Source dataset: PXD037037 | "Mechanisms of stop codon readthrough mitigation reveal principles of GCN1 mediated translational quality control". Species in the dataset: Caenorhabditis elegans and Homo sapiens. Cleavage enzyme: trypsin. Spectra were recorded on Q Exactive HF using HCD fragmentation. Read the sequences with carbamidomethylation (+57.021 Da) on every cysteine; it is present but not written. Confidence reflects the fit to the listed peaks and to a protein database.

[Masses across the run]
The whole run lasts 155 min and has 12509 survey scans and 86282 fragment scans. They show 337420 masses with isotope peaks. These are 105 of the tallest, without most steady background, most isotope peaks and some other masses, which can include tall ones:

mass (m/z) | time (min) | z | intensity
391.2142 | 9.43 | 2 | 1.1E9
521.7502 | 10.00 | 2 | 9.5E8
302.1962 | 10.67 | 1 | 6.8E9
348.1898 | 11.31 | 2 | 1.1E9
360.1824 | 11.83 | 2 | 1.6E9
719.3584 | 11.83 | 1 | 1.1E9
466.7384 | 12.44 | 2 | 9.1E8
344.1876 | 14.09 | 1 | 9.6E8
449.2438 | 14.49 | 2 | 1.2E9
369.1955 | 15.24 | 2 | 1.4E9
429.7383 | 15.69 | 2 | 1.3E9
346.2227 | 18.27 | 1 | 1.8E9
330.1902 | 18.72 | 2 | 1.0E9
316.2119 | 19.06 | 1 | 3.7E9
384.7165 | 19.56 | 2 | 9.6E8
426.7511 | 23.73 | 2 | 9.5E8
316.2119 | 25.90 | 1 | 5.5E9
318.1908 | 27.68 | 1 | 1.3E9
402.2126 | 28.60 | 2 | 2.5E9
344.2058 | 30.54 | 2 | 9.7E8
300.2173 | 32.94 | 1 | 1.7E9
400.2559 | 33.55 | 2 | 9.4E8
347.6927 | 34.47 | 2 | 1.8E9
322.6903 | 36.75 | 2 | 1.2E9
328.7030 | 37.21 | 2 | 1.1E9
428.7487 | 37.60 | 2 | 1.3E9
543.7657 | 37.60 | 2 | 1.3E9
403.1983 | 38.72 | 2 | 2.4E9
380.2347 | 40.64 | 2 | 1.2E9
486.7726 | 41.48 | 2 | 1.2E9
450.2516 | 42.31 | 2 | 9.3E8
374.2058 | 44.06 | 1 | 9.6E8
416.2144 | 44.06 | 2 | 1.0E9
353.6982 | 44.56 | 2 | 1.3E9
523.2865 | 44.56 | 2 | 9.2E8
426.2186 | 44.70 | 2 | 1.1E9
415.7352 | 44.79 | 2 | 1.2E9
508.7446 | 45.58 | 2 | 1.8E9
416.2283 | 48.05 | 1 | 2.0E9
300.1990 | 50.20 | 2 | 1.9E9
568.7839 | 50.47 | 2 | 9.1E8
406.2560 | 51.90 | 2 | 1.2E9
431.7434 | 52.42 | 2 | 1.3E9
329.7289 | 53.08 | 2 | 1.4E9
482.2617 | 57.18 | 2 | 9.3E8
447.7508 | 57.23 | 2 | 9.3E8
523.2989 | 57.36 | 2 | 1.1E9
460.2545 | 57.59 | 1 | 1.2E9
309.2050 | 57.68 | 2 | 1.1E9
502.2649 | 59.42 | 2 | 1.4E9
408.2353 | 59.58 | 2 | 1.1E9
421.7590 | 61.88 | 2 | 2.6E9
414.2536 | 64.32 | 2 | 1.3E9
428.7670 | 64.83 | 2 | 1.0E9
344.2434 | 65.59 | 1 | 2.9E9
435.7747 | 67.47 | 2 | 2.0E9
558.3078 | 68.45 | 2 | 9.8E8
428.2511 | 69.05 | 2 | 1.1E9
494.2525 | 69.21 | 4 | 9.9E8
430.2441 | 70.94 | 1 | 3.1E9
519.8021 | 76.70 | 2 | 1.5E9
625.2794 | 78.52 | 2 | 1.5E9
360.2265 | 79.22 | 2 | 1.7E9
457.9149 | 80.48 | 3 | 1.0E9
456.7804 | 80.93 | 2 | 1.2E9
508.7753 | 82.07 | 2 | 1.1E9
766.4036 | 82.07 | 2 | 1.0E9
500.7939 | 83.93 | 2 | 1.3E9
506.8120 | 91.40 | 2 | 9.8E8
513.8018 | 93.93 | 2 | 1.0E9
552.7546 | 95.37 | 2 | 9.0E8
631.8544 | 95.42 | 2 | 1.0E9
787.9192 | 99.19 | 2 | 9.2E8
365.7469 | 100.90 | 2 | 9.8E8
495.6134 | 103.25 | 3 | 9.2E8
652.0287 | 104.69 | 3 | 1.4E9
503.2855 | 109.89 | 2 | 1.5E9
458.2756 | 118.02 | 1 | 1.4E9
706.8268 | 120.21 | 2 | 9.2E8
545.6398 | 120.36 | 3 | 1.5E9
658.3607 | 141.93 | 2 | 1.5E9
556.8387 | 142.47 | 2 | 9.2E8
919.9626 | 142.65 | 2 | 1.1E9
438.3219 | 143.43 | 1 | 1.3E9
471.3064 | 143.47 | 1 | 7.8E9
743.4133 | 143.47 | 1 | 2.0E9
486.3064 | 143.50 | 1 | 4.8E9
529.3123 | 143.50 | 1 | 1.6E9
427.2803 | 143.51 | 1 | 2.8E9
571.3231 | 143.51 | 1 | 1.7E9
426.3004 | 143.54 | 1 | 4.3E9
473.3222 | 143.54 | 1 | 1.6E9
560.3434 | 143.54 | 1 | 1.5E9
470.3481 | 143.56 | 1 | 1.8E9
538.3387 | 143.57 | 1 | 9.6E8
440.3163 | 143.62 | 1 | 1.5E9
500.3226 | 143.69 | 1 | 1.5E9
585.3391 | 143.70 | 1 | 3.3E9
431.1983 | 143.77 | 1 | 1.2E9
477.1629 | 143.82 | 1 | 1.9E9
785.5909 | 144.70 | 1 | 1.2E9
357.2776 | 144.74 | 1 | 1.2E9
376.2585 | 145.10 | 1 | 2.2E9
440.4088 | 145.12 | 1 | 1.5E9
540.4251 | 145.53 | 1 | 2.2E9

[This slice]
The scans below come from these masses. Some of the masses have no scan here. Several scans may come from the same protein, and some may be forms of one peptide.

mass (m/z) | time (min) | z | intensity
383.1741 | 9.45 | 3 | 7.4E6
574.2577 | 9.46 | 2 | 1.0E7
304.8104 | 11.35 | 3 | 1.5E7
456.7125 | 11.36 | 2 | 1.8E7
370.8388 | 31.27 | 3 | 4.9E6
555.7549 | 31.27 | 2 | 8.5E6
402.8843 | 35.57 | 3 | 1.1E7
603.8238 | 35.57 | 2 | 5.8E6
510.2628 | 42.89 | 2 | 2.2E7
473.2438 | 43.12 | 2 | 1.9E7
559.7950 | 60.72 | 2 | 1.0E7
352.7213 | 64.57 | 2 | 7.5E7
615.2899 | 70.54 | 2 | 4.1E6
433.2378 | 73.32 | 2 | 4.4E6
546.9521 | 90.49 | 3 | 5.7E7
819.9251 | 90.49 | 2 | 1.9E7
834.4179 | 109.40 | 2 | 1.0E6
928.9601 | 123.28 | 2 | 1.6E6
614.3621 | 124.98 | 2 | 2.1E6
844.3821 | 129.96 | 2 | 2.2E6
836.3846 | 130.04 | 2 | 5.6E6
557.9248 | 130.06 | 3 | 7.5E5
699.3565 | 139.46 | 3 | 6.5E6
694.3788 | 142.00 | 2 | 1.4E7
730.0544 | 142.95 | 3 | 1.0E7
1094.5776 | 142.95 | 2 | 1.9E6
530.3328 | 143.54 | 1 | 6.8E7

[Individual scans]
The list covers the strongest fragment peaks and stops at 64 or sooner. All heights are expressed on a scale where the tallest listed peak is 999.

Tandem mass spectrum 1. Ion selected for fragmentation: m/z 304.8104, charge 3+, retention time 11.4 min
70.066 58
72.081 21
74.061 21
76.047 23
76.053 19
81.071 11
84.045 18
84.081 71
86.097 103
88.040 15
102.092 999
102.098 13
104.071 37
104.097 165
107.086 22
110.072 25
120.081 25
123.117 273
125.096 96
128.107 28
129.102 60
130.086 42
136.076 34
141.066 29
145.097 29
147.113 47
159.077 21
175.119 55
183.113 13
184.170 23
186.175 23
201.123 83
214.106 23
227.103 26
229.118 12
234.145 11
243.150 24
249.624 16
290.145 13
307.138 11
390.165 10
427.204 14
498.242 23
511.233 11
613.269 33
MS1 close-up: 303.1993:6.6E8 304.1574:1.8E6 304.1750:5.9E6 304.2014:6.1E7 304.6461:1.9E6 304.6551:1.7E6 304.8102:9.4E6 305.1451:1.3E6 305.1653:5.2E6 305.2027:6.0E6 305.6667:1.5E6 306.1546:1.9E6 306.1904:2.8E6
Labelled peaks: 175.119 (y1 +R) | 290.145 (y2 +D) | 427.204 (y3 +H) | 214.106 (y3(2+)) | 498.242 (y4 +A) | 249.624 (y4(2+)) | 613.269 (y5 +D) | 307.138 (y5(2+)) | 159.077 (a2) | 86.097 (Imm-L/I) | 88.040 (Imm-D) | 110.072 (Imm-H)
ID: ADLDAHDR (0.90)

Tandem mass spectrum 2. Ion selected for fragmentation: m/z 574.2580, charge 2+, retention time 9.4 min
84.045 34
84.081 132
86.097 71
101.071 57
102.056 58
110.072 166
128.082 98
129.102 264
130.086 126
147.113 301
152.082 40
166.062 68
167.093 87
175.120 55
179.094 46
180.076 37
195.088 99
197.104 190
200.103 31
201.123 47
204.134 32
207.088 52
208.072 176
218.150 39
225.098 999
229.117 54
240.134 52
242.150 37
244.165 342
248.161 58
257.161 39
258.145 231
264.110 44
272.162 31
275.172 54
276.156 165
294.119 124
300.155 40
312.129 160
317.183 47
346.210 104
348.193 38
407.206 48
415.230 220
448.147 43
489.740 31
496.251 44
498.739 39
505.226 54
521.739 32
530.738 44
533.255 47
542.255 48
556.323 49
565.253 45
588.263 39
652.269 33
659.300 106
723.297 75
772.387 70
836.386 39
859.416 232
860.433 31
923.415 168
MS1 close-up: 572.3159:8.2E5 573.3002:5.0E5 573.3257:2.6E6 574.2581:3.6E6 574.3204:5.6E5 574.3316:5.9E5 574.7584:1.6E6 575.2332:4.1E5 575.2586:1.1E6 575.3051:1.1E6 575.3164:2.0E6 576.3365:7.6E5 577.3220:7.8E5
Labelled peaks: 147.113 (y1 +K) | 276.156 (y2 +E) | 505.226 (y4 +ND) | 723.297 (y6 +AM(+15.99)) | 836.386 (y7 +I) | 923.415 (y8 +S) | 530.738 (y9(2+) +H) | 225.098 (b2 +SH) | 312.129 (b3 +S) | 496.251 (b5 +IA) | 129.102 (y1-H2O) | 130.086 (y1-NH3) | 258.145 (y2-H2O) | 588.263 (y5-CH4SO) | 659.300 (y6-CH4SO) | 772.387 (y7-CH4SO) | 859.416 (y8-CH4SO) | 498.739 (y9-CH4SO(2+)) | 521.739 (y9-H2O(2+)) | 207.088 (b2-H2O) | 294.119 (b3-H2O) | 407.206 (b4-H2O) | 197.104 (a2) | 542.255 (precursor-CH4SO(2+)) | 565.253 (precursor-H2O(2+)) | 201.123 (internal SI) | 272.162 (internal SIA) | 448.147 (internal AM(+15.99)ND) | 84.045 (Imm-E-H2O) | 84.081 (Imm-K-NH3) | 86.097 (Imm-L/I) | 102.056 (Imm-E) | 110.072 (Imm-H)
ID: SHSIAM(+15.99)NDEK (0.99)

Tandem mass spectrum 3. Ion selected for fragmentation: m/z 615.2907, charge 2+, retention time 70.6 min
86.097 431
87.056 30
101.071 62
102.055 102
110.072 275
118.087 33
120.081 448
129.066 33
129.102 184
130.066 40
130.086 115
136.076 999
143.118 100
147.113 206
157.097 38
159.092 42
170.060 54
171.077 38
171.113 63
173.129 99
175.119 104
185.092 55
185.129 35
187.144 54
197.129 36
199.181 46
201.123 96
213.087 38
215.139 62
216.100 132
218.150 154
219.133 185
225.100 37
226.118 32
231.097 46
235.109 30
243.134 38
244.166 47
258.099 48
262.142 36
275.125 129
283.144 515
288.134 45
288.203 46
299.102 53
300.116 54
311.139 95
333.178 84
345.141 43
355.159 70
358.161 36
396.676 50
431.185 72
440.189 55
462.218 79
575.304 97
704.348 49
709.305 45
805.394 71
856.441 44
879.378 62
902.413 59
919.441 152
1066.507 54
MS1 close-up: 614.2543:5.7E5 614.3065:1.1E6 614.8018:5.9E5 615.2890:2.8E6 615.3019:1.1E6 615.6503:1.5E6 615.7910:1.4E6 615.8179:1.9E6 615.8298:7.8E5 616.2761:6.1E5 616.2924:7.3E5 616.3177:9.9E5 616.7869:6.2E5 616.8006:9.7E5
Labelled peaks: 147.113 (y1 +K) | 218.150 (y2 +A) | 333.178 (y3 +D) | 462.218 (y4 +E) | 575.304 (y5 +L) | 704.348 (y6 +E) | 805.394 (y7 +T) | 919.441 (y8 +N) | 1066.507 (y9 +F) | 311.139 (b2 +YF) | 129.102 (y1-H2O) | 130.086 (y1-NH3) | 201.123 (y2-NH3) | 902.413 (y8-NH3) | 879.378 (b7-H2O) | 283.144 (a2) | 213.087 (internal TE-H2O) | 215.139 (internal EL-CO) | 216.100 (internal NT) | 231.097 (internal TE) | 243.134 (internal EL) | 345.141 (internal NTE) | 358.161 (internal LED) | 86.097 (Imm-L/I) | 87.056 (Imm-N) | 102.055 (Imm-E) | 120.081 (Imm-F) | 136.076 (Imm-Y)
ID: YFNTELEDAK (0.99)

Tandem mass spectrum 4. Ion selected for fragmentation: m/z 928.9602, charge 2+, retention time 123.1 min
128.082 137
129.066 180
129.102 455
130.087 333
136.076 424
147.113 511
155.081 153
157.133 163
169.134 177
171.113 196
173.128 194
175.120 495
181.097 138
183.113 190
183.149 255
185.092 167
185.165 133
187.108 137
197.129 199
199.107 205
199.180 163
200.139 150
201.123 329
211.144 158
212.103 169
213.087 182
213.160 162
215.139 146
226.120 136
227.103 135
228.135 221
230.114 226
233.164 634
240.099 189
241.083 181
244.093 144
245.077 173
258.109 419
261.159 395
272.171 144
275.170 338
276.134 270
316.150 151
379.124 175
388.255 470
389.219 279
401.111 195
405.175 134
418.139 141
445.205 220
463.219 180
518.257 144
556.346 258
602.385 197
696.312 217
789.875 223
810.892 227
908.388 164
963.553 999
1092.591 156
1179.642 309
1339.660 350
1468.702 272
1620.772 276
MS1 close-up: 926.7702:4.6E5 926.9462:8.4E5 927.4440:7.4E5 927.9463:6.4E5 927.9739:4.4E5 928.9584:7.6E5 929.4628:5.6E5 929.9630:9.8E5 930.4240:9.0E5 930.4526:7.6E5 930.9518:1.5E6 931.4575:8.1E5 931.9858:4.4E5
Labelled peaks: 147.113 (y1 +K) | 275.170 (y3 +GA) | 388.255 (y4 +L) | 602.385 (y6 +TI) | 963.553 (y9 +PTY) | 1092.591 (y10 +E) | 1179.642 (y11 +S) | 1339.660 (y12 +C) | 1468.702 (y13 +E) | 261.159 (b2 +LF) | 389.219 (b3 +Q) | 518.257 (b4 +E) | 129.102 (y1-H2O) | 130.087 (y1-NH3) | 200.139 (y2-H2O) | 201.123 (y2-NH3) | 789.875 (y14-H2O(2+)) | 233.164 (a2) | 129.066 (internal GA) | 171.113 (internal LG) | 181.097 (internal PT-H2O) | 197.129 (internal TI-H2O) | 199.107 (internal PT) | 215.139 (internal TI) | 227.103 (internal EP) | 230.114 (internal QE-CO) | 240.099 (internal QE-H2O) | 258.109 (internal QE) | 276.134 (internal FQ) | 405.175 (internal FQE) | 418.139 (internal QEC) | 463.219 (internal PTYT) | 136.076 (Imm-Y)
ID: LFQECSEPTYTILGAK (0.99)

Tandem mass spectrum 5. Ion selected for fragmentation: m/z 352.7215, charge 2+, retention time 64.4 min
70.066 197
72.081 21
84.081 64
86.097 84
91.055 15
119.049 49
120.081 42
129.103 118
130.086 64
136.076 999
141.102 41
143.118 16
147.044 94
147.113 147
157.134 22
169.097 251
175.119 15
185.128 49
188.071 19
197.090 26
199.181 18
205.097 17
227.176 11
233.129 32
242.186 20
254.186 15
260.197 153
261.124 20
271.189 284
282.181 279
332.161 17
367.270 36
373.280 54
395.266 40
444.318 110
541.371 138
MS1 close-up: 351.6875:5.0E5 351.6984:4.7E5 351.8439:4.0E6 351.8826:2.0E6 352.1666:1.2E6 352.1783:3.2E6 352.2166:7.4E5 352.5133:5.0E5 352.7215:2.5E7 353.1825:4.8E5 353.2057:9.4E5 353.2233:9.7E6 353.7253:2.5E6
Labelled peaks: -
ID: no confident match

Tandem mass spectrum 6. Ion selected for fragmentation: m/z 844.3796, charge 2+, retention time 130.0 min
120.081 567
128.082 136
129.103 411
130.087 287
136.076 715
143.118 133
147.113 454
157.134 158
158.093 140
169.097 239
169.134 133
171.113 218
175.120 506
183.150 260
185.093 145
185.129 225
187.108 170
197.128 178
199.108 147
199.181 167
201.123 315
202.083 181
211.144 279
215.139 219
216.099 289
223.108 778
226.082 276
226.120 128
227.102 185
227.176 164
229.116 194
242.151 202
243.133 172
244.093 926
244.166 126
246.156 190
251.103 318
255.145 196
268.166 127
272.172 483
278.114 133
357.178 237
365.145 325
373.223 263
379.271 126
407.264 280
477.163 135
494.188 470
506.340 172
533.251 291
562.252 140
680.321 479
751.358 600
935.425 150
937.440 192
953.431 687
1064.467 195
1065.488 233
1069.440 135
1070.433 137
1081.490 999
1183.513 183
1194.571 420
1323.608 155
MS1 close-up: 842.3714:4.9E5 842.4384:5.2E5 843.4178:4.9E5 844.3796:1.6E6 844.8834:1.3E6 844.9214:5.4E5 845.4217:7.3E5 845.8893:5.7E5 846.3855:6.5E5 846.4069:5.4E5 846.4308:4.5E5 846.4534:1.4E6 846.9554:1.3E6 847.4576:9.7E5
Labelled peaks: 175.120 (y1 +R) | 272.172 (y2 +P) | 373.223 (y3 +T) | 533.251 (y4 +C) | 680.321 (y5 +F) | 751.358 (y6 +A) | 953.431 (y7 +W(+15.99)) | 1081.490 (y8 +Q) | 1194.571 (y9 +I) | 1323.608 (y10 +E) | 251.103 (b2 +SY) | 365.145 (b3 +N) | 494.188 (b4 +E) | 158.093 (y1-NH3) | 255.145 (y2-NH3) | 935.425 (y7-H2O) | 1064.467 (y8-NH3) | 477.163 (b4-NH3) | 223.108 (a2) | 171.113 (internal TP-CO) | 199.108 (internal TP) | 215.139 (internal EI-CO) | 216.099 (internal NE-CO) | 226.082 (internal NE-H2O) | 242.151 (internal IQ) | 243.133 (internal EI) | 244.093 (internal NE) | 278.114 (internal YN) | 357.178 (internal NEI) | 120.081 (Imm-F) | 136.076 (Imm-Y)
ID: SYNEIQW(+15.99)AFCTPR (0.75)

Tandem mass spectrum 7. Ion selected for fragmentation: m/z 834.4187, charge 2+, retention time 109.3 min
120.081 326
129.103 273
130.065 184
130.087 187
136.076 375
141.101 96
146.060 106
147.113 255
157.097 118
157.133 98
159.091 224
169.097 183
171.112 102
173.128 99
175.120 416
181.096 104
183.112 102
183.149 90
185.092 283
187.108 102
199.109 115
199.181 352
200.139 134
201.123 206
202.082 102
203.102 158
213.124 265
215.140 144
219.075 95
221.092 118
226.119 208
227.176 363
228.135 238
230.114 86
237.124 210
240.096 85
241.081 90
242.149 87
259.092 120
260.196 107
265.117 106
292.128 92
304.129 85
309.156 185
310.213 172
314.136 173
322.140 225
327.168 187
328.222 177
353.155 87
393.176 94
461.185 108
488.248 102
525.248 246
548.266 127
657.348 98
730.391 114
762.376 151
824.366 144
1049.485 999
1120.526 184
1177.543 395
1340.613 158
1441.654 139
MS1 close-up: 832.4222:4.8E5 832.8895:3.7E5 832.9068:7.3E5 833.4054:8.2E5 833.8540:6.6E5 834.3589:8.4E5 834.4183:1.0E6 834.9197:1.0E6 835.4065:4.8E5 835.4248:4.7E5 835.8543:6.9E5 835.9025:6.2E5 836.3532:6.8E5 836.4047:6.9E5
Labelled peaks: 175.120 (y1 +R) | 548.266 (y4 +NCV) | 824.366 (y6 +FE) | 1049.485 (y8 +PQ) | 525.248 (y8(2+)) | 1120.526 (y9 +A) | 1177.543 (y10 +G) | 1340.613 (y11 +Y) | 1441.654 (y12 +T) | 227.176 (b2 +LL) | 328.222 (b3 +T) | 310.213 (b3-H2O) | 199.181 (a2) | 226.119 (internal GAP) | 292.128 (internal YGA) | 304.129 (internal TYG-H2O) | 322.140 (internal TYG) | 393.176 (internal TYGA) | 120.081 (Imm-F) | 136.076 (Imm-Y)
ID: LLTYGAPQFENCVR (0.99)

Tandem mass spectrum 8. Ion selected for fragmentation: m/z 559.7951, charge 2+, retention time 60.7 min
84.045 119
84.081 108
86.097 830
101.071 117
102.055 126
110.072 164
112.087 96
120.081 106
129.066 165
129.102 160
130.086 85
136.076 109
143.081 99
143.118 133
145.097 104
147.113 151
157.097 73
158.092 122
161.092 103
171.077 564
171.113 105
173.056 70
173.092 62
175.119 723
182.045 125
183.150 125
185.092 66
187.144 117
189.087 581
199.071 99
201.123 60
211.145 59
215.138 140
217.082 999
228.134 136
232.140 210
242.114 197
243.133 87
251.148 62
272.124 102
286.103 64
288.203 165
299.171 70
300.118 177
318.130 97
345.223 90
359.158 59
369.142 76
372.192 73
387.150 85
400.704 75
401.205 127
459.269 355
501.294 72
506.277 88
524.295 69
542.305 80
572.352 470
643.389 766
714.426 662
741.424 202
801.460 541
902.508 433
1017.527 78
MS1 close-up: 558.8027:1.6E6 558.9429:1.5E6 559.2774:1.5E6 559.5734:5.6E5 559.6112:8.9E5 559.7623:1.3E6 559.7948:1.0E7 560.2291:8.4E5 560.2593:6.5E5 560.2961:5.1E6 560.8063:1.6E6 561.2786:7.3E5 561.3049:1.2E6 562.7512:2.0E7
Labelled peaks: 175.119 (y1 +R) | 232.140 (y2 +G) | 345.223 (y3 +I) | 459.269 (y4 +N) | 572.352 (y5 +L) | 643.389 (y6 +A) | 714.426 (y7 +A) | 801.460 (y8 +S) | 902.508 (y9 +T) | 1017.527 (y10 +D) | 217.082 (b2 +TD) | 318.130 (b3 +T) | 158.092 (y1-NH3) | 199.071 (b2-H2O) | 300.118 (b3-H2O) | 387.150 (b4-H2O) | 189.087 (a2) | 143.081 (internal AA) | 143.118 (internal IG-CO) | 171.113 (internal IG) | 228.134 (internal LN) | 299.171 (internal ALN) | 86.097 (Imm-L/I) | 112.087 (Imm-R-NH3)
ID: TDTSAALNIGR (0.99)

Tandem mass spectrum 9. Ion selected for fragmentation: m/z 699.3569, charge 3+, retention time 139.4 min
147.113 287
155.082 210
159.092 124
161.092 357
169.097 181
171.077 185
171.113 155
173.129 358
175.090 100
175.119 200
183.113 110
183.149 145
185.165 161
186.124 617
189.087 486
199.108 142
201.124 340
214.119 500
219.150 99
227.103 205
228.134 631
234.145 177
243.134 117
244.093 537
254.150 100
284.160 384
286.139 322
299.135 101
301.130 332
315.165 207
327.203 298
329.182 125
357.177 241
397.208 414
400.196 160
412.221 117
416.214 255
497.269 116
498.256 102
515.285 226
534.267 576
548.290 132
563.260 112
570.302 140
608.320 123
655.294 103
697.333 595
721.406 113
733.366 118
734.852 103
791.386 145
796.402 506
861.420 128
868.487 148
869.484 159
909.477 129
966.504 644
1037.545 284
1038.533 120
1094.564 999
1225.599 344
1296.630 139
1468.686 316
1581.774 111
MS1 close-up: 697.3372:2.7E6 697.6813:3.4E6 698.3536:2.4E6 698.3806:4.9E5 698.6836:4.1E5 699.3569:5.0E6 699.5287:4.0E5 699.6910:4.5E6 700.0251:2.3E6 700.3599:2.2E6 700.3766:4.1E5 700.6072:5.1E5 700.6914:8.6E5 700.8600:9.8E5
Labelled peaks: 147.113 (y1 +K) | 234.145 (y2 +S) | 397.208 (y3 +Y) | 199.108 (y3(2+)) | 534.267 (y4 +H) | 697.333 (y5 +Y) | 796.402 (y6 +V) | 909.477 (y7 +I) | 966.504 (y8 +G) | 1037.545 (y9 +A) | 1094.564 (y10 +G) | 1225.599 (y11 +M) | 1296.630 (y12 +A) | 1468.686 (y14 +GD) | 734.852 (y14(2+)) | 1581.774 (y15 +L) | 791.386 (y15(2+)) | 189.087 (b2 +TS) | 416.214 (b4 +IN) | 515.285 (b5 +V) | 171.077 (b2-H2O) | 284.160 (b3-H2O) | 497.269 (b5-H2O) | 498.256 (b5-NH3) | 161.092 (a2) | 171.113 (internal LG) | 173.129 (internal SI-CO) | 183.113 (internal SI-H2O) | 186.124 (internal NV-CO) | 201.124 (internal SI) | 214.119 (internal NV) | 228.134 (internal IN) | 244.093 (internal GDA) | 286.139 (internal LGD) | 301.130 (internal YH) | 315.165 (internal SIN) | 327.203 (internal INV) | 357.177 (internal LGDA) | 400.196 (internal VYH) | 563.260 (internal VYHY)
ID: TSINVLGDAMGAGIVYHYSK (0.99)

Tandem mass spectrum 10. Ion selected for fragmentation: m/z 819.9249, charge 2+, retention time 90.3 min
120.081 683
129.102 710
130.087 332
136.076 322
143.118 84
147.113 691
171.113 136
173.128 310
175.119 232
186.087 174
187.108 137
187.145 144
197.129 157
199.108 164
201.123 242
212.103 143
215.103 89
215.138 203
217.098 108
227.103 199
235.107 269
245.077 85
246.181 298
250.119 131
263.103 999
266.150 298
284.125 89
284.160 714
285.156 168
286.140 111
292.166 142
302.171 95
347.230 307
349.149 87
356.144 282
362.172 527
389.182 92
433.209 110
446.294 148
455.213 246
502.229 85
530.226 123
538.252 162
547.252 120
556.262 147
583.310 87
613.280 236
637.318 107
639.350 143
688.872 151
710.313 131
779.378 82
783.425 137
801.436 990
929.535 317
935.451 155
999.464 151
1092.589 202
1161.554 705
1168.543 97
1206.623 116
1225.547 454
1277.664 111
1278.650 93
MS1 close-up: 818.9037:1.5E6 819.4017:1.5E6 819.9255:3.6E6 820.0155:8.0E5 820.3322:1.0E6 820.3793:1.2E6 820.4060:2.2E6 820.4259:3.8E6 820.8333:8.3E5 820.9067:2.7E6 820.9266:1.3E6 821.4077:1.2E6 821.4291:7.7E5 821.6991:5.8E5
Labelled peaks: 147.113 (y1 +K) | 246.181 (y2 +V) | 347.230 (y3 +T) | 446.294 (y4 +V) | 801.436 (y7 +PEE) | 929.535 (y8 +K) | 1092.589 (y9 +Y) | 1206.623 (y10 +N) | 1277.664 (y11 +A) | 639.350 (y11(2+)) | 688.872 (y12(2+) +V) | 263.103 (b2 +FD) | 362.172 (b3 +V) | 433.209 (b4 +A) | 547.252 (b5 +N) | 710.313 (b6 +Y) | 935.451 (b8 +KP) | 129.102 (y1-H2O) | 130.087 (y1-NH3) | 783.425 (y7-H2O) | 530.226 (b5-NH3) | 235.107 (a2) | 143.118 (internal VA-CO) | 171.113 (internal VA) | 173.128 (internal VT-CO) | 186.087 (internal AN) | 187.108 (internal DV-CO) | 199.108 (internal PE-CO) | 201.123 (internal VT) | 215.103 (internal DV) | 227.103 (internal PE) | 285.156 (internal VAN) | 286.140 (internal DVA) | 292.166 (internal YK) | 349.149 (internal ANY) | 356.144 (internal PEE) | 455.213 (internal PEEV) | 556.262 (internal PEEVT) | 120.081 (Imm-F) | 136.076 (Imm-Y)
ID: FDVANYKPEEVTVK (0.99)

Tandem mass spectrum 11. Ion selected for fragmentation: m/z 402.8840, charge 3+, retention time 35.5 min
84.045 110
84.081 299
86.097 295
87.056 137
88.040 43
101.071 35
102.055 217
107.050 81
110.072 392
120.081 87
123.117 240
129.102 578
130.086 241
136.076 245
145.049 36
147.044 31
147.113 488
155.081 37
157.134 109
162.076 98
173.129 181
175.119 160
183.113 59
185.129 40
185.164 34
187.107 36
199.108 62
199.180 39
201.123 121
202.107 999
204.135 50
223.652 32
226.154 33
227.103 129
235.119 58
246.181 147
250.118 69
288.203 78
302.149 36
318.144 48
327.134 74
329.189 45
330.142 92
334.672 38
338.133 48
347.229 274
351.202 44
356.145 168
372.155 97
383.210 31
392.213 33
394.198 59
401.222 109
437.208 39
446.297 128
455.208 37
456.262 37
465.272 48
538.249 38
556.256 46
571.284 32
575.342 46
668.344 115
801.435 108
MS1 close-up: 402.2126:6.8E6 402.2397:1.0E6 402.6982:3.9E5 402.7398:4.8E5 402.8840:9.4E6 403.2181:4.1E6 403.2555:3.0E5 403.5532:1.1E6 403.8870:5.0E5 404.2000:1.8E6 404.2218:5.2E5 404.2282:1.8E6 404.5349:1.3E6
Relative to scan 10, the neutral mass is about 432.21 Da lighter. Recurring here: scan 10's y1, y2, y3, y4 and y7.
Labelled peaks: 147.113 (y1 +K) | 246.181 (y2 +V) | 347.229 (y3 +T) | 446.297 (y4 +V) | 223.652 (y4(2+)) | 575.342 (y5 +E) | 801.435 (y7 +PE) | 401.222 (y7(2+)) | 465.272 (y8(2+) +K) | 129.102 (y1-H2O) | 130.086 (y1-NH3) | 392.213 (y7-H2O(2+)) | 456.262 (y8-H2O(2+)) | 87.056 (a1) | 250.118 (a2) | 338.133 (internal PEE-H2O) | 356.145 (internal PEE) | 84.045 (Imm-E-H2O) | 84.081 (Imm-K-NH3) | 102.055 (Imm-E) | 136.076 (Imm-Y)
ID: NYKPEEVTVK (0.99)

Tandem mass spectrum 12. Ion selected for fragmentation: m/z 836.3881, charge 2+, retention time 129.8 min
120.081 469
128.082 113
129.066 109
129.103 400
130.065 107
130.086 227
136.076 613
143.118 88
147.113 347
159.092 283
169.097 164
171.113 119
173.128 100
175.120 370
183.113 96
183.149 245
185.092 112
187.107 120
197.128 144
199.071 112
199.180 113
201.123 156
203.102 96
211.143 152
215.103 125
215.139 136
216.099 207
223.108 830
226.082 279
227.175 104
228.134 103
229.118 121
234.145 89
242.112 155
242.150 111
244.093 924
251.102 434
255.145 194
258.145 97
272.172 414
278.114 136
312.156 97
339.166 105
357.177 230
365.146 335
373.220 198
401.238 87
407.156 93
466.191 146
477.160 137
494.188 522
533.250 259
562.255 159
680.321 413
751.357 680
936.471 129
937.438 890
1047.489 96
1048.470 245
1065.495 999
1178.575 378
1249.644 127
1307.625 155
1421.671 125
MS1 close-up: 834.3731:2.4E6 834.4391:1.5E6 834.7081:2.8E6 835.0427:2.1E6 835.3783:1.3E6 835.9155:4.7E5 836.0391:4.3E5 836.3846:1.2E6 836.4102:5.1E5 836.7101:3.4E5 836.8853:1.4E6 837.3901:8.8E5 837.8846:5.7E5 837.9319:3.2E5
Labelled peaks: 175.120 (y1 +R) | 272.172 (y2 +P) | 373.220 (y3 +T) | 533.250 (y4 +C) | 680.321 (y5 +F) | 751.357 (y6 +A) | 937.438 (y7 +W) | 1065.495 (y8 +Q) | 1178.575 (y9 +I) | 1307.625 (y10 +E) | 1421.671 (y11 +N) | 251.102 (b2 +SY) | 365.146 (b3 +N) | 494.188 (b4 +E) | 255.145 (y2-NH3) | 1047.489 (y8-H2O) | 1048.470 (y8-NH3) | 477.160 (b4-NH3) | 223.108 (a2) | 466.191 (a4) | 216.099 (internal NE-CO) | 226.082 (internal NE-H2O) | 242.150 (internal IQ) | 244.093 (internal NE) | 278.114 (internal YN) | 339.166 (internal NEI-H2O) | 357.177 (internal NEI) | 407.156 (internal YNE) | 120.081 (Imm-F) | 136.076 (Imm-Y) | 159.092 (Imm-W)
ID: SYNEIQWAFCTPR (0.99)

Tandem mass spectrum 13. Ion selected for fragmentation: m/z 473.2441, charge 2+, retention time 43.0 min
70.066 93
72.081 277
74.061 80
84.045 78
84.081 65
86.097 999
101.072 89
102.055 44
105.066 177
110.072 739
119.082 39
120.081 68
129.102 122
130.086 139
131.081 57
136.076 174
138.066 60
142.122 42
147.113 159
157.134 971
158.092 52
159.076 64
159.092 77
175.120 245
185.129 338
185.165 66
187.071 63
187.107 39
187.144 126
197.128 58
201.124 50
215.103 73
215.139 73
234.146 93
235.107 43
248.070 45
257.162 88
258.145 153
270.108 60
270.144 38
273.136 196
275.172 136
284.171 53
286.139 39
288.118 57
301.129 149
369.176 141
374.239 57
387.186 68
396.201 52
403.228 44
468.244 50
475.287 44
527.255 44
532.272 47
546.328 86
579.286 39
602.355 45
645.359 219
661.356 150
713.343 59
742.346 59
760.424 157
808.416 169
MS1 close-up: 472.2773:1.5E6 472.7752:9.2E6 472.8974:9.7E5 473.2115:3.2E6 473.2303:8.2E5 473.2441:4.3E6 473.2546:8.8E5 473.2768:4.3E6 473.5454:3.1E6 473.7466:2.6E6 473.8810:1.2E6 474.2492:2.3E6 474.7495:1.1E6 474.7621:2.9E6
Labelled peaks: 175.120 (y1 +R) | 403.228 (y3 +ID) | 532.272 (y4 +E) | 645.359 (y5 +L) | 808.416 (y6 +Y) | 301.129 (b2 +HY) | 158.092 (y1-NH3) | 396.201 (b3-H2O) | 273.136 (a2) | 84.045 (Imm-E-H2O) | 86.097 (Imm-L/I) | 102.055 (Imm-E) | 110.072 (Imm-H) | 136.076 (Imm-Y)
ID: HYLEIDR (0.99)

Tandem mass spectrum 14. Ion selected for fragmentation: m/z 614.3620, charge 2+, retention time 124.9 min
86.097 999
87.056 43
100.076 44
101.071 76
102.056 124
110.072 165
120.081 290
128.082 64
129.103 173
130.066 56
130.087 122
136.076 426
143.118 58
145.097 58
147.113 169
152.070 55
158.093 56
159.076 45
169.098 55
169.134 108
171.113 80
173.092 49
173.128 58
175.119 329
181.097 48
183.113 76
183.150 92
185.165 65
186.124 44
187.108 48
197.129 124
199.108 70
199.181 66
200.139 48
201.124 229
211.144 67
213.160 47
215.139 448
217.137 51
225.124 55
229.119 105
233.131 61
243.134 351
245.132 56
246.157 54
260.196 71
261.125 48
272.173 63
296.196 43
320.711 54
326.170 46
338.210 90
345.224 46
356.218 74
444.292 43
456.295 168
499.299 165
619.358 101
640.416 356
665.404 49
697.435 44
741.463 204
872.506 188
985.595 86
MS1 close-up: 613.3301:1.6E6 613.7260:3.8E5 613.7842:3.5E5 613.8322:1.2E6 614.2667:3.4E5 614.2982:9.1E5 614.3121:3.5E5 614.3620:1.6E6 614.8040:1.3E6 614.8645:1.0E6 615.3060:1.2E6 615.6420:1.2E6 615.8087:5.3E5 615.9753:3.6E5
Labelled peaks: 175.119 (y1 +R) | 246.157 (y2 +A) | 345.224 (y3 +V) | 444.292 (y4 +V) | 640.416 (y6 +PV) | 320.711 (y6(2+)) | 741.463 (y7 +T) | 872.506 (y8 +M) | 985.595 (y9 +L) | 243.134 (b2 +EL) | 356.218 (b3 +L) | 158.093 (y1-NH3) | 225.124 (b2-H2O) | 338.210 (b3-H2O) | 102.056 (a1) | 215.139 (a2) | 143.118 (internal VA-CO) | 169.134 (internal PV-CO) | 171.113 (internal VA) | 181.097 (internal TP-H2O) | 197.129 (internal PV) | 199.108 (internal TP) | 217.137 (internal LM-CO) | 245.132 (internal LM) | 296.196 (internal PVV) | 86.097 (Imm-L/I)
ID: ELLMTPVVVAR (0.99)

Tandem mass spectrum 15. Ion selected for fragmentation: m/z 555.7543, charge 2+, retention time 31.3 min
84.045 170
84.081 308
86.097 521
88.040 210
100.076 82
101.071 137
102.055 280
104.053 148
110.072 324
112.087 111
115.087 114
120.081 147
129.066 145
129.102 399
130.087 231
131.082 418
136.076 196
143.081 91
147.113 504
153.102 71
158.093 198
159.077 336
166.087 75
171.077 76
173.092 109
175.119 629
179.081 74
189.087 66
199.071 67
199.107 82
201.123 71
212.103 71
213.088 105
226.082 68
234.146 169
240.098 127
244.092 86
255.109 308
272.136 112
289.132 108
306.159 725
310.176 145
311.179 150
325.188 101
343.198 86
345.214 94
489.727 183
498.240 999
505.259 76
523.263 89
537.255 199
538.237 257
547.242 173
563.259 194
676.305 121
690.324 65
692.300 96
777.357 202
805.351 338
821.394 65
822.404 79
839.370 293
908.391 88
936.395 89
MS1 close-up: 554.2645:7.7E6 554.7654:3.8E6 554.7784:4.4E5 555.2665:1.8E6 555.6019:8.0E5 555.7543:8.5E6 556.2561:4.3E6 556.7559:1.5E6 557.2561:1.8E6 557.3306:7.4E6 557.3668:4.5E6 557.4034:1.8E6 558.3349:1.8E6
Labelled peaks: 175.119 (y1 +R) | 306.159 (y2 +M) | 563.259 (y4 +QE) | 692.300 (y5 +E) | 839.370 (y6 +F) | 498.240 (y7(2+) +R) | 272.136 (b2 +DR) | 676.305 (b5 +FEQ) | 805.351 (b6 +E) | 936.395 (b7 +M) | 158.093 (y1-NH3) | 289.132 (y2-NH3) | 489.727 (y7-NH3(2+)) | 255.109 (b2-NH3) | 88.040 (a1) | 777.357 (a6) | 908.391 (a7) | 547.242 (precursor-NH3(2+)) | 84.045 (Imm-E-H2O) | 101.071 (Imm-Q) | 102.055 (Imm-E) | 104.053 (Imm-M) | 112.087 (Imm-R-NH3) | 120.081 (Imm-F)
ID: DRFEQEMR (0.99)

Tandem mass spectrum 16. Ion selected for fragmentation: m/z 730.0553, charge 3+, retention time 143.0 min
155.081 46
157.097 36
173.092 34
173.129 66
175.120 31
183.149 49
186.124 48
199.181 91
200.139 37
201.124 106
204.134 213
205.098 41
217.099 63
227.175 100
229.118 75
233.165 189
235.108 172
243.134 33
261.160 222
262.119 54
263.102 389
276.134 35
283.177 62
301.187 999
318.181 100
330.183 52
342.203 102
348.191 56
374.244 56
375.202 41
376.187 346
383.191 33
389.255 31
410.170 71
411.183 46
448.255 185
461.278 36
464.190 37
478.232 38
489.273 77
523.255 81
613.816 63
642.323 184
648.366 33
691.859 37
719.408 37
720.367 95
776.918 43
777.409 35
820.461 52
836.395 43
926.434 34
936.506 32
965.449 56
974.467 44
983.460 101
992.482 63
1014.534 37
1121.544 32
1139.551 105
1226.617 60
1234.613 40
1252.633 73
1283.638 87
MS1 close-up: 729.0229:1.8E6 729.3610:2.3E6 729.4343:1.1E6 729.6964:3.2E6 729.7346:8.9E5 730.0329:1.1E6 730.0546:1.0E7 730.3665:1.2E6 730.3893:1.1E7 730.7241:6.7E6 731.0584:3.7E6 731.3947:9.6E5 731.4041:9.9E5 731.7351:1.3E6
Labelled peaks: 204.134 (y2 +GK) | 301.187 (y3 +P) | 448.255 (y4 +F) | 648.366 (y6 +SI) | 719.408 (y7 +A) | 820.461 (y8 +T) | 1014.534 (y10 +GH) | 1226.617 (y12 +PD) | 613.816 (y12(2+)) | 1283.638 (y13 +G) | 642.323 (y13(2+)) | 691.859 (y14(2+) +V) | 720.367 (y15(2+) +G) | 263.102 (b2 +FD) | 376.187 (b3 +I) | 489.273 (b4 +L) | 186.124 (y2-H2O) | 283.177 (y3-H2O) | 235.108 (a2) | 348.191 (a3) | 461.278 (a4) | 155.081 (internal GP) | 157.097 (internal GV) | 173.092 (internal TA) | 173.129 (internal SI-CO) | 199.181 (internal IL-CO) | 201.124 (internal SI) | 227.175 (internal IL) | 229.118 (internal DI) | 233.165 (internal LF-CO) | 261.160 (internal LF) | 318.181 (internal FLG) | 342.203 (internal DIL) | 374.244 (internal ILF)
ID: FDILFLGVGPDGHTASIFPGK (0.99)

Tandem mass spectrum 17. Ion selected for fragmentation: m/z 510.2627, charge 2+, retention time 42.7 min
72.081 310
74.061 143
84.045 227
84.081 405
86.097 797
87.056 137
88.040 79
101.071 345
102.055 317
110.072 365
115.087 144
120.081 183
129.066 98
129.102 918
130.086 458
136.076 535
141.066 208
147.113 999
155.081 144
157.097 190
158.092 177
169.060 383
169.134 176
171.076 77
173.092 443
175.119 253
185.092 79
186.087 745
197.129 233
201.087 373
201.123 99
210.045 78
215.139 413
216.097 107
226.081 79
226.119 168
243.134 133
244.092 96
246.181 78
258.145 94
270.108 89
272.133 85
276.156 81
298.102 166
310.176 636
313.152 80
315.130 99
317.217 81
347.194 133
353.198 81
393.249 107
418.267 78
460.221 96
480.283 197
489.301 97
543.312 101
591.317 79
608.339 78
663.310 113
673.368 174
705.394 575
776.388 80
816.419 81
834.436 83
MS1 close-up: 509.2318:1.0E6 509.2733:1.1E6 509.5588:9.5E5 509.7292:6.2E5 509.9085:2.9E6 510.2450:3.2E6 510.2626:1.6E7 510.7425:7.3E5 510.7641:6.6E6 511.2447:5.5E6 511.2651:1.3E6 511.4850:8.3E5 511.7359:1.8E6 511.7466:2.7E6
Labelled peaks: 147.113 (y1 +K) | 246.181 (y2 +V) | 393.249 (y3 +F) | 480.283 (y4 +S) | 608.339 (y5 +Q) | 705.394 (y6 +P) | 353.198 (y6(2+)) | 834.436 (y7 +E) | 186.087 (b2 +AN) | 315.130 (b3 +E) | 129.102 (y1-H2O) | 130.086 (y1-NH3) | 591.317 (y5-NH3) | 816.419 (y7-H2O) | 169.060 (b2-NH3) | 298.102 (b3-NH3) | 158.092 (a2) | 313.152 (internal PQS) | 460.221 (internal PQSF) | 72.081 (Imm-V) | 84.045 (Imm-E-H2O) | 84.081 (Imm-K-NH3) | 87.056 (Imm-N) | 101.071 (Imm-Q) | 102.055 (Imm-E) | 120.081 (Imm-F)
ID: ANEPQSFVK (0.99)

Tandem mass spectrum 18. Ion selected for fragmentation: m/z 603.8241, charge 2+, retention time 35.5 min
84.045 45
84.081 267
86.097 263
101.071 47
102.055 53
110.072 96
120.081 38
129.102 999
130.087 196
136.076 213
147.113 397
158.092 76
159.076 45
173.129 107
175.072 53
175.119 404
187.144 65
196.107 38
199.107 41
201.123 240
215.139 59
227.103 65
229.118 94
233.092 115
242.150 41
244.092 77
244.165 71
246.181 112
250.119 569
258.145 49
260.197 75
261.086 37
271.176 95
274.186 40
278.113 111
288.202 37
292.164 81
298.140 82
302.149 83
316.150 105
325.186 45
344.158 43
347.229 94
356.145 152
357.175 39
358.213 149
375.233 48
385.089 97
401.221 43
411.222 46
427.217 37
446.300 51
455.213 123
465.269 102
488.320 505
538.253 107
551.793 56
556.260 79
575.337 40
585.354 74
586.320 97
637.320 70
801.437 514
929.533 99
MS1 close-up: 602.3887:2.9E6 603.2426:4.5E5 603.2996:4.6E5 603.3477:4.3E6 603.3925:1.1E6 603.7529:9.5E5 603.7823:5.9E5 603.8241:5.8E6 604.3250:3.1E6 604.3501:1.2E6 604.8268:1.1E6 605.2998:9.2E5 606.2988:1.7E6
Same neutral mass as scan 11, at another charge and at about the same time. Recurring here: scan 11's y1, y2, y3, y4, y5, y7, y7(2+) and y8(2+).
Labelled peaks: 147.113 (y1 +K) | 246.181 (y2 +V) | 347.229 (y3 +T) | 446.300 (y4 +V) | 575.337 (y5 +E) | 801.437 (y7 +PE) | 401.221 (y7(2+)) | 929.533 (y8 +K) | 465.269 (y8(2+)) | 278.113 (b2 +NY) | 129.102 (y1-H2O) | 130.087 (y1-NH3) | 261.086 (b2-NH3) | 250.119 (a2) | 356.145 (internal PEE) | 455.213 (internal PEEV) | 556.260 (internal PEEVT) | 84.045 (Imm-E-H2O) | 84.081 (Imm-K-NH3) | 102.055 (Imm-E) | 136.076 (Imm-Y)
ID: NYKPEEVTVK (0.99)

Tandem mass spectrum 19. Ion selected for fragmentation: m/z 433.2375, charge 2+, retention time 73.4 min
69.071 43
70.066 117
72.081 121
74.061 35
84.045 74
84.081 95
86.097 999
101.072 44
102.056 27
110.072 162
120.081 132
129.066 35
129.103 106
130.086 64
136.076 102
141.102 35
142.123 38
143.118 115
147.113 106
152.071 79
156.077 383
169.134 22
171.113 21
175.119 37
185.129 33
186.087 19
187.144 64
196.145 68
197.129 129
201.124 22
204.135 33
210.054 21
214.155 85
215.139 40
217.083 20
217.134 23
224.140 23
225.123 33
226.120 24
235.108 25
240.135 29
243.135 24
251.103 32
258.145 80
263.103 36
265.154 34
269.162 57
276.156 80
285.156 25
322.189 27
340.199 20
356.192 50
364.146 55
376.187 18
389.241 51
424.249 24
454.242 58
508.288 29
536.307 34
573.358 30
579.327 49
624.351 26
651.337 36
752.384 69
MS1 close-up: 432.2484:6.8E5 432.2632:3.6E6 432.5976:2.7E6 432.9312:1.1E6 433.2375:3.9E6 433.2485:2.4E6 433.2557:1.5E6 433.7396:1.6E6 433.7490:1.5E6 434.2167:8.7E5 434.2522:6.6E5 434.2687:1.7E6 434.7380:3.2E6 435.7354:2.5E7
Labelled peaks: 147.113 (y1 +K) | 276.156 (y2 +E) | 389.241 (y3 +L) | 536.307 (y4 +F) | 651.337 (y5 +D) | 752.384 (y6 +T) | 215.139 (b2 +IT) | 129.103 (y1-H2O) | 130.086 (y1-NH3) | 258.145 (y2-H2O) | 197.129 (b2-H2O) | 187.144 (a2) | 217.083 (internal TD) | 225.123 (internal LE-H2O) | 235.108 (internal DF-CO) | 243.135 (internal LE) | 263.103 (internal DF) | 376.187 (internal DFL) | 74.061 (Imm-T) | 84.045 (Imm-E-H2O) | 84.081 (Imm-K-NH3) | 86.097 (Imm-L/I) | 102.056 (Imm-E) | 120.081 (Imm-F)
ID: ITDFLEK (0.95)

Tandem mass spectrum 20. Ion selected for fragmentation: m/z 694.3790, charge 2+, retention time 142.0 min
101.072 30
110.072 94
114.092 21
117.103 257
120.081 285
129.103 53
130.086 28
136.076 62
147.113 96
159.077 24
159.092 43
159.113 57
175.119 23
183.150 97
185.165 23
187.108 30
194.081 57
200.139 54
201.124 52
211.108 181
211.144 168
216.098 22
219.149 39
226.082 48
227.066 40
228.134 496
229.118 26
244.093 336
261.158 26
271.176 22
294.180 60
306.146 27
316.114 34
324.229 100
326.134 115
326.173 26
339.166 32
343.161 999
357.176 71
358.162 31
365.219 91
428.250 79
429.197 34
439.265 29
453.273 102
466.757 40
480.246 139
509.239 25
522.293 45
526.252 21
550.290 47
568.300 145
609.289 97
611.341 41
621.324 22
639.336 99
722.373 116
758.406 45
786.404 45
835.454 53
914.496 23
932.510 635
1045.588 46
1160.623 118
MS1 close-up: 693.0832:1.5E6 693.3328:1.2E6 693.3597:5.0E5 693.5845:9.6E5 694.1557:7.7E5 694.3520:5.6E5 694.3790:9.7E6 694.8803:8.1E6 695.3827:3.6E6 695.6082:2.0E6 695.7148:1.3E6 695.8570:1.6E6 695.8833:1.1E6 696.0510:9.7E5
Labelled peaks: 147.113 (y1 +K) | 294.180 (y2 +F) | 365.219 (y3 +A) | 480.246 (y4 +D) | 609.289 (y5 +E) | 722.373 (y6 +L) | 835.454 (y7 +L) | 932.510 (y8 +P) | 466.757 (y8(2+)) | 1045.588 (y9 +I) | 1160.623 (y10 +D) | 228.134 (b2 +VQ) | 343.161 (b3 +D) | 129.103 (y1-H2O) | 130.086 (y1-NH3) | 914.496 (y8-H2O) | 211.108 (b2-NH3) | 326.134 (b3-NH3) | 200.139 (a2) | 183.150 (internal IP-CO) | 201.124 (internal DI-CO) | 211.144 (internal IP) | 216.098 (internal QD-CO) | 229.118 (internal DI) | 244.093 (internal QD) | 316.114 (internal EDA) | 324.229 (internal IPL) | 326.173 (internal DIP) | 357.176 (internal QDI) | 358.162 (internal LED) | 429.197 (internal LEDA) | 453.273 (internal PLLE) | 568.300 (internal PLLED) | 639.336 (internal PLLEDA) | 101.072 (Imm-Q) | 120.081 (Imm-F)
ID: VQDIPLLEDAFK (0.99)

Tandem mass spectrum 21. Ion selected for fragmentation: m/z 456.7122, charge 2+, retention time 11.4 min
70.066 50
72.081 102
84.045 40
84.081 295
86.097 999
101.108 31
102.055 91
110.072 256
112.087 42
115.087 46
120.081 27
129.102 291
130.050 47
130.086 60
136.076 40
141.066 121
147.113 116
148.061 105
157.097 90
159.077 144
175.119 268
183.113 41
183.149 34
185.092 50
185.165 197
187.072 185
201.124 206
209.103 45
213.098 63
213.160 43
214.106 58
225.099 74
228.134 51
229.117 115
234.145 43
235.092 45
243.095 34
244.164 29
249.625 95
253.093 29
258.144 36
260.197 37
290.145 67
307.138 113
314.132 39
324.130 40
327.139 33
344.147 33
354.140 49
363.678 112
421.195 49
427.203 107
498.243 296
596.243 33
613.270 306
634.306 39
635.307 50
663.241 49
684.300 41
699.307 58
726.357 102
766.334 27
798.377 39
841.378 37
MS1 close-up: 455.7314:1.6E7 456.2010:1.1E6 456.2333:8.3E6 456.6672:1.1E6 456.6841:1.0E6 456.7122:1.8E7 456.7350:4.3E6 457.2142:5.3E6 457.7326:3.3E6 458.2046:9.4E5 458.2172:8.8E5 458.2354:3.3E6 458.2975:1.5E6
Same neutral mass as scan 1, at another charge and at about the same time. Recurring here: scan 1's y1, y2, y3, y4, y4(2+), y5 and y5(2+).
Labelled peaks: 175.119 (y1 +R) | 290.145 (y2 +D) | 427.203 (y3 +H) | 498.243 (y4 +A) | 249.625 (y4(2+)) | 613.270 (y5 +D) | 307.138 (y5(2+)) | 726.357 (y6 +L) | 363.678 (y6(2+)) | 841.378 (y7 +D) | 421.195 (y7(2+)) | 187.072 (b2 +AD) | 596.243 (y5-NH3) | 159.077 (a2) | 201.124 (internal DL-CO) | 209.103 (internal AH) | 225.099 (internal HD-CO) | 229.117 (internal DL) | 253.093 (internal HD) | 324.130 (internal DAH) | 344.147 (internal DLD) | 86.097 (Imm-L/I) | 110.072 (Imm-H) | 112.087 (Imm-R-NH3)
ID: ADLDAHDR (0.99)

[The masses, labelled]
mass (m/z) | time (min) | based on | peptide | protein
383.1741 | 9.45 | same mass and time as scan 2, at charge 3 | SHSIAM(+15.99)NDEK | glt-1
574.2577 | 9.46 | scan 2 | SHSIAM(+15.99)NDEK | glt-1
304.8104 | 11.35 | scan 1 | ADLDAHDR | glt-1
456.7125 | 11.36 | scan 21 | ADLDAHDR | glt-1
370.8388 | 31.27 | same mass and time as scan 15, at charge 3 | DRFEQEMR | hsp-25
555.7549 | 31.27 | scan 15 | DRFEQEMR | hsp-25
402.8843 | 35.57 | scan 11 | NYKPEEVTVK | hsp-25
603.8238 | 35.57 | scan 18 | NYKPEEVTVK | hsp-25
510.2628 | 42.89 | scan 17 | ANEPQSFVK | lntl-1
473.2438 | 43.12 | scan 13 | HYLEIDR | sacm-1l
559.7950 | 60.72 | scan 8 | TDTSAALNIGR | mrpl-18
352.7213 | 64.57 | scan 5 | unlabelled | -
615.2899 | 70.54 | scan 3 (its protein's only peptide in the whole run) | YFNTELEDAK | srr-6 (rests on one peptide)
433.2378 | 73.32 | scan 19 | ITDFLEK | C06E1.9 (or a close relative)
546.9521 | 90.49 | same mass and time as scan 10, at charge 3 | FDVANYKPEEVTVK | hsp-25
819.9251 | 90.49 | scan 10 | FDVANYKPEEVTVK | hsp-25
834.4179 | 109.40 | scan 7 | LLTYGAPQFENCVR | C06E1.9
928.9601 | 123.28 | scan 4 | LFQECSEPTYTILGAK | lntl-1
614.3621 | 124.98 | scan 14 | ELLMTPVVVAR | arx-6
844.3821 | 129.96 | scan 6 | SYNEIQW(+15.99)AFCTPR (uncertain) | C08A9.10, if the peptide is right
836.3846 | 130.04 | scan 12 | SYNEIQWAFCTPR | C08A9.10
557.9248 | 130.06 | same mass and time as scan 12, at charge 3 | SYNEIQWAFCTPR | C08A9.10
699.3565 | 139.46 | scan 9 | TSINVLGDAMGAGIVYHYSK | glt-1
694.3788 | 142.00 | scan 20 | VQDIPLLEDAFK | sacm-1l
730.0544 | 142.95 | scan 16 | FDILFLGVGPDGHTASIFPGK | Y57G11C.3
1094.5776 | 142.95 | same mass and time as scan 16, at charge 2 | FDILFLGVGPDGHTASIFPGK | Y57G11C.3
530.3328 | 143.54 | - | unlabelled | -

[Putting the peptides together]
- Scans 1, 2, 9 and 21: 3 peptides of Excitatory amino acid transporter (glt-1, Q10901). These scans cover residues 442-469 and 476-485 of its 503 residues.
- Scans 4 and 17: 2 peptides of LIN-24 (Twenty-four) Like (lntl-1, H2KYP1). These scans cover residues 26-34 and 83-98 of its 302 residues.
- Scans 7 and 19: 2 peptides of Uncharacterized protein C06E1.9 (C06E1.9, P34304). These scans cover residues 147-160 and 189-195 of its 643 residues. 1 of the peptides could also come from a close relative.
- Scans 10, 11, 15 and 18: 3 peptides of SHSP domain-containing protein (hsp-25, Q17849). These scans cover residues 39-46 and 143-156 of its 219 residues.
- Scans 13 and 20: 2 peptides of Phosphatidylinositol-3-phosphatase SAC1 (sacm-1l, Q93641). These scans cover residues 38-44 and 442-453 of its 598 residues.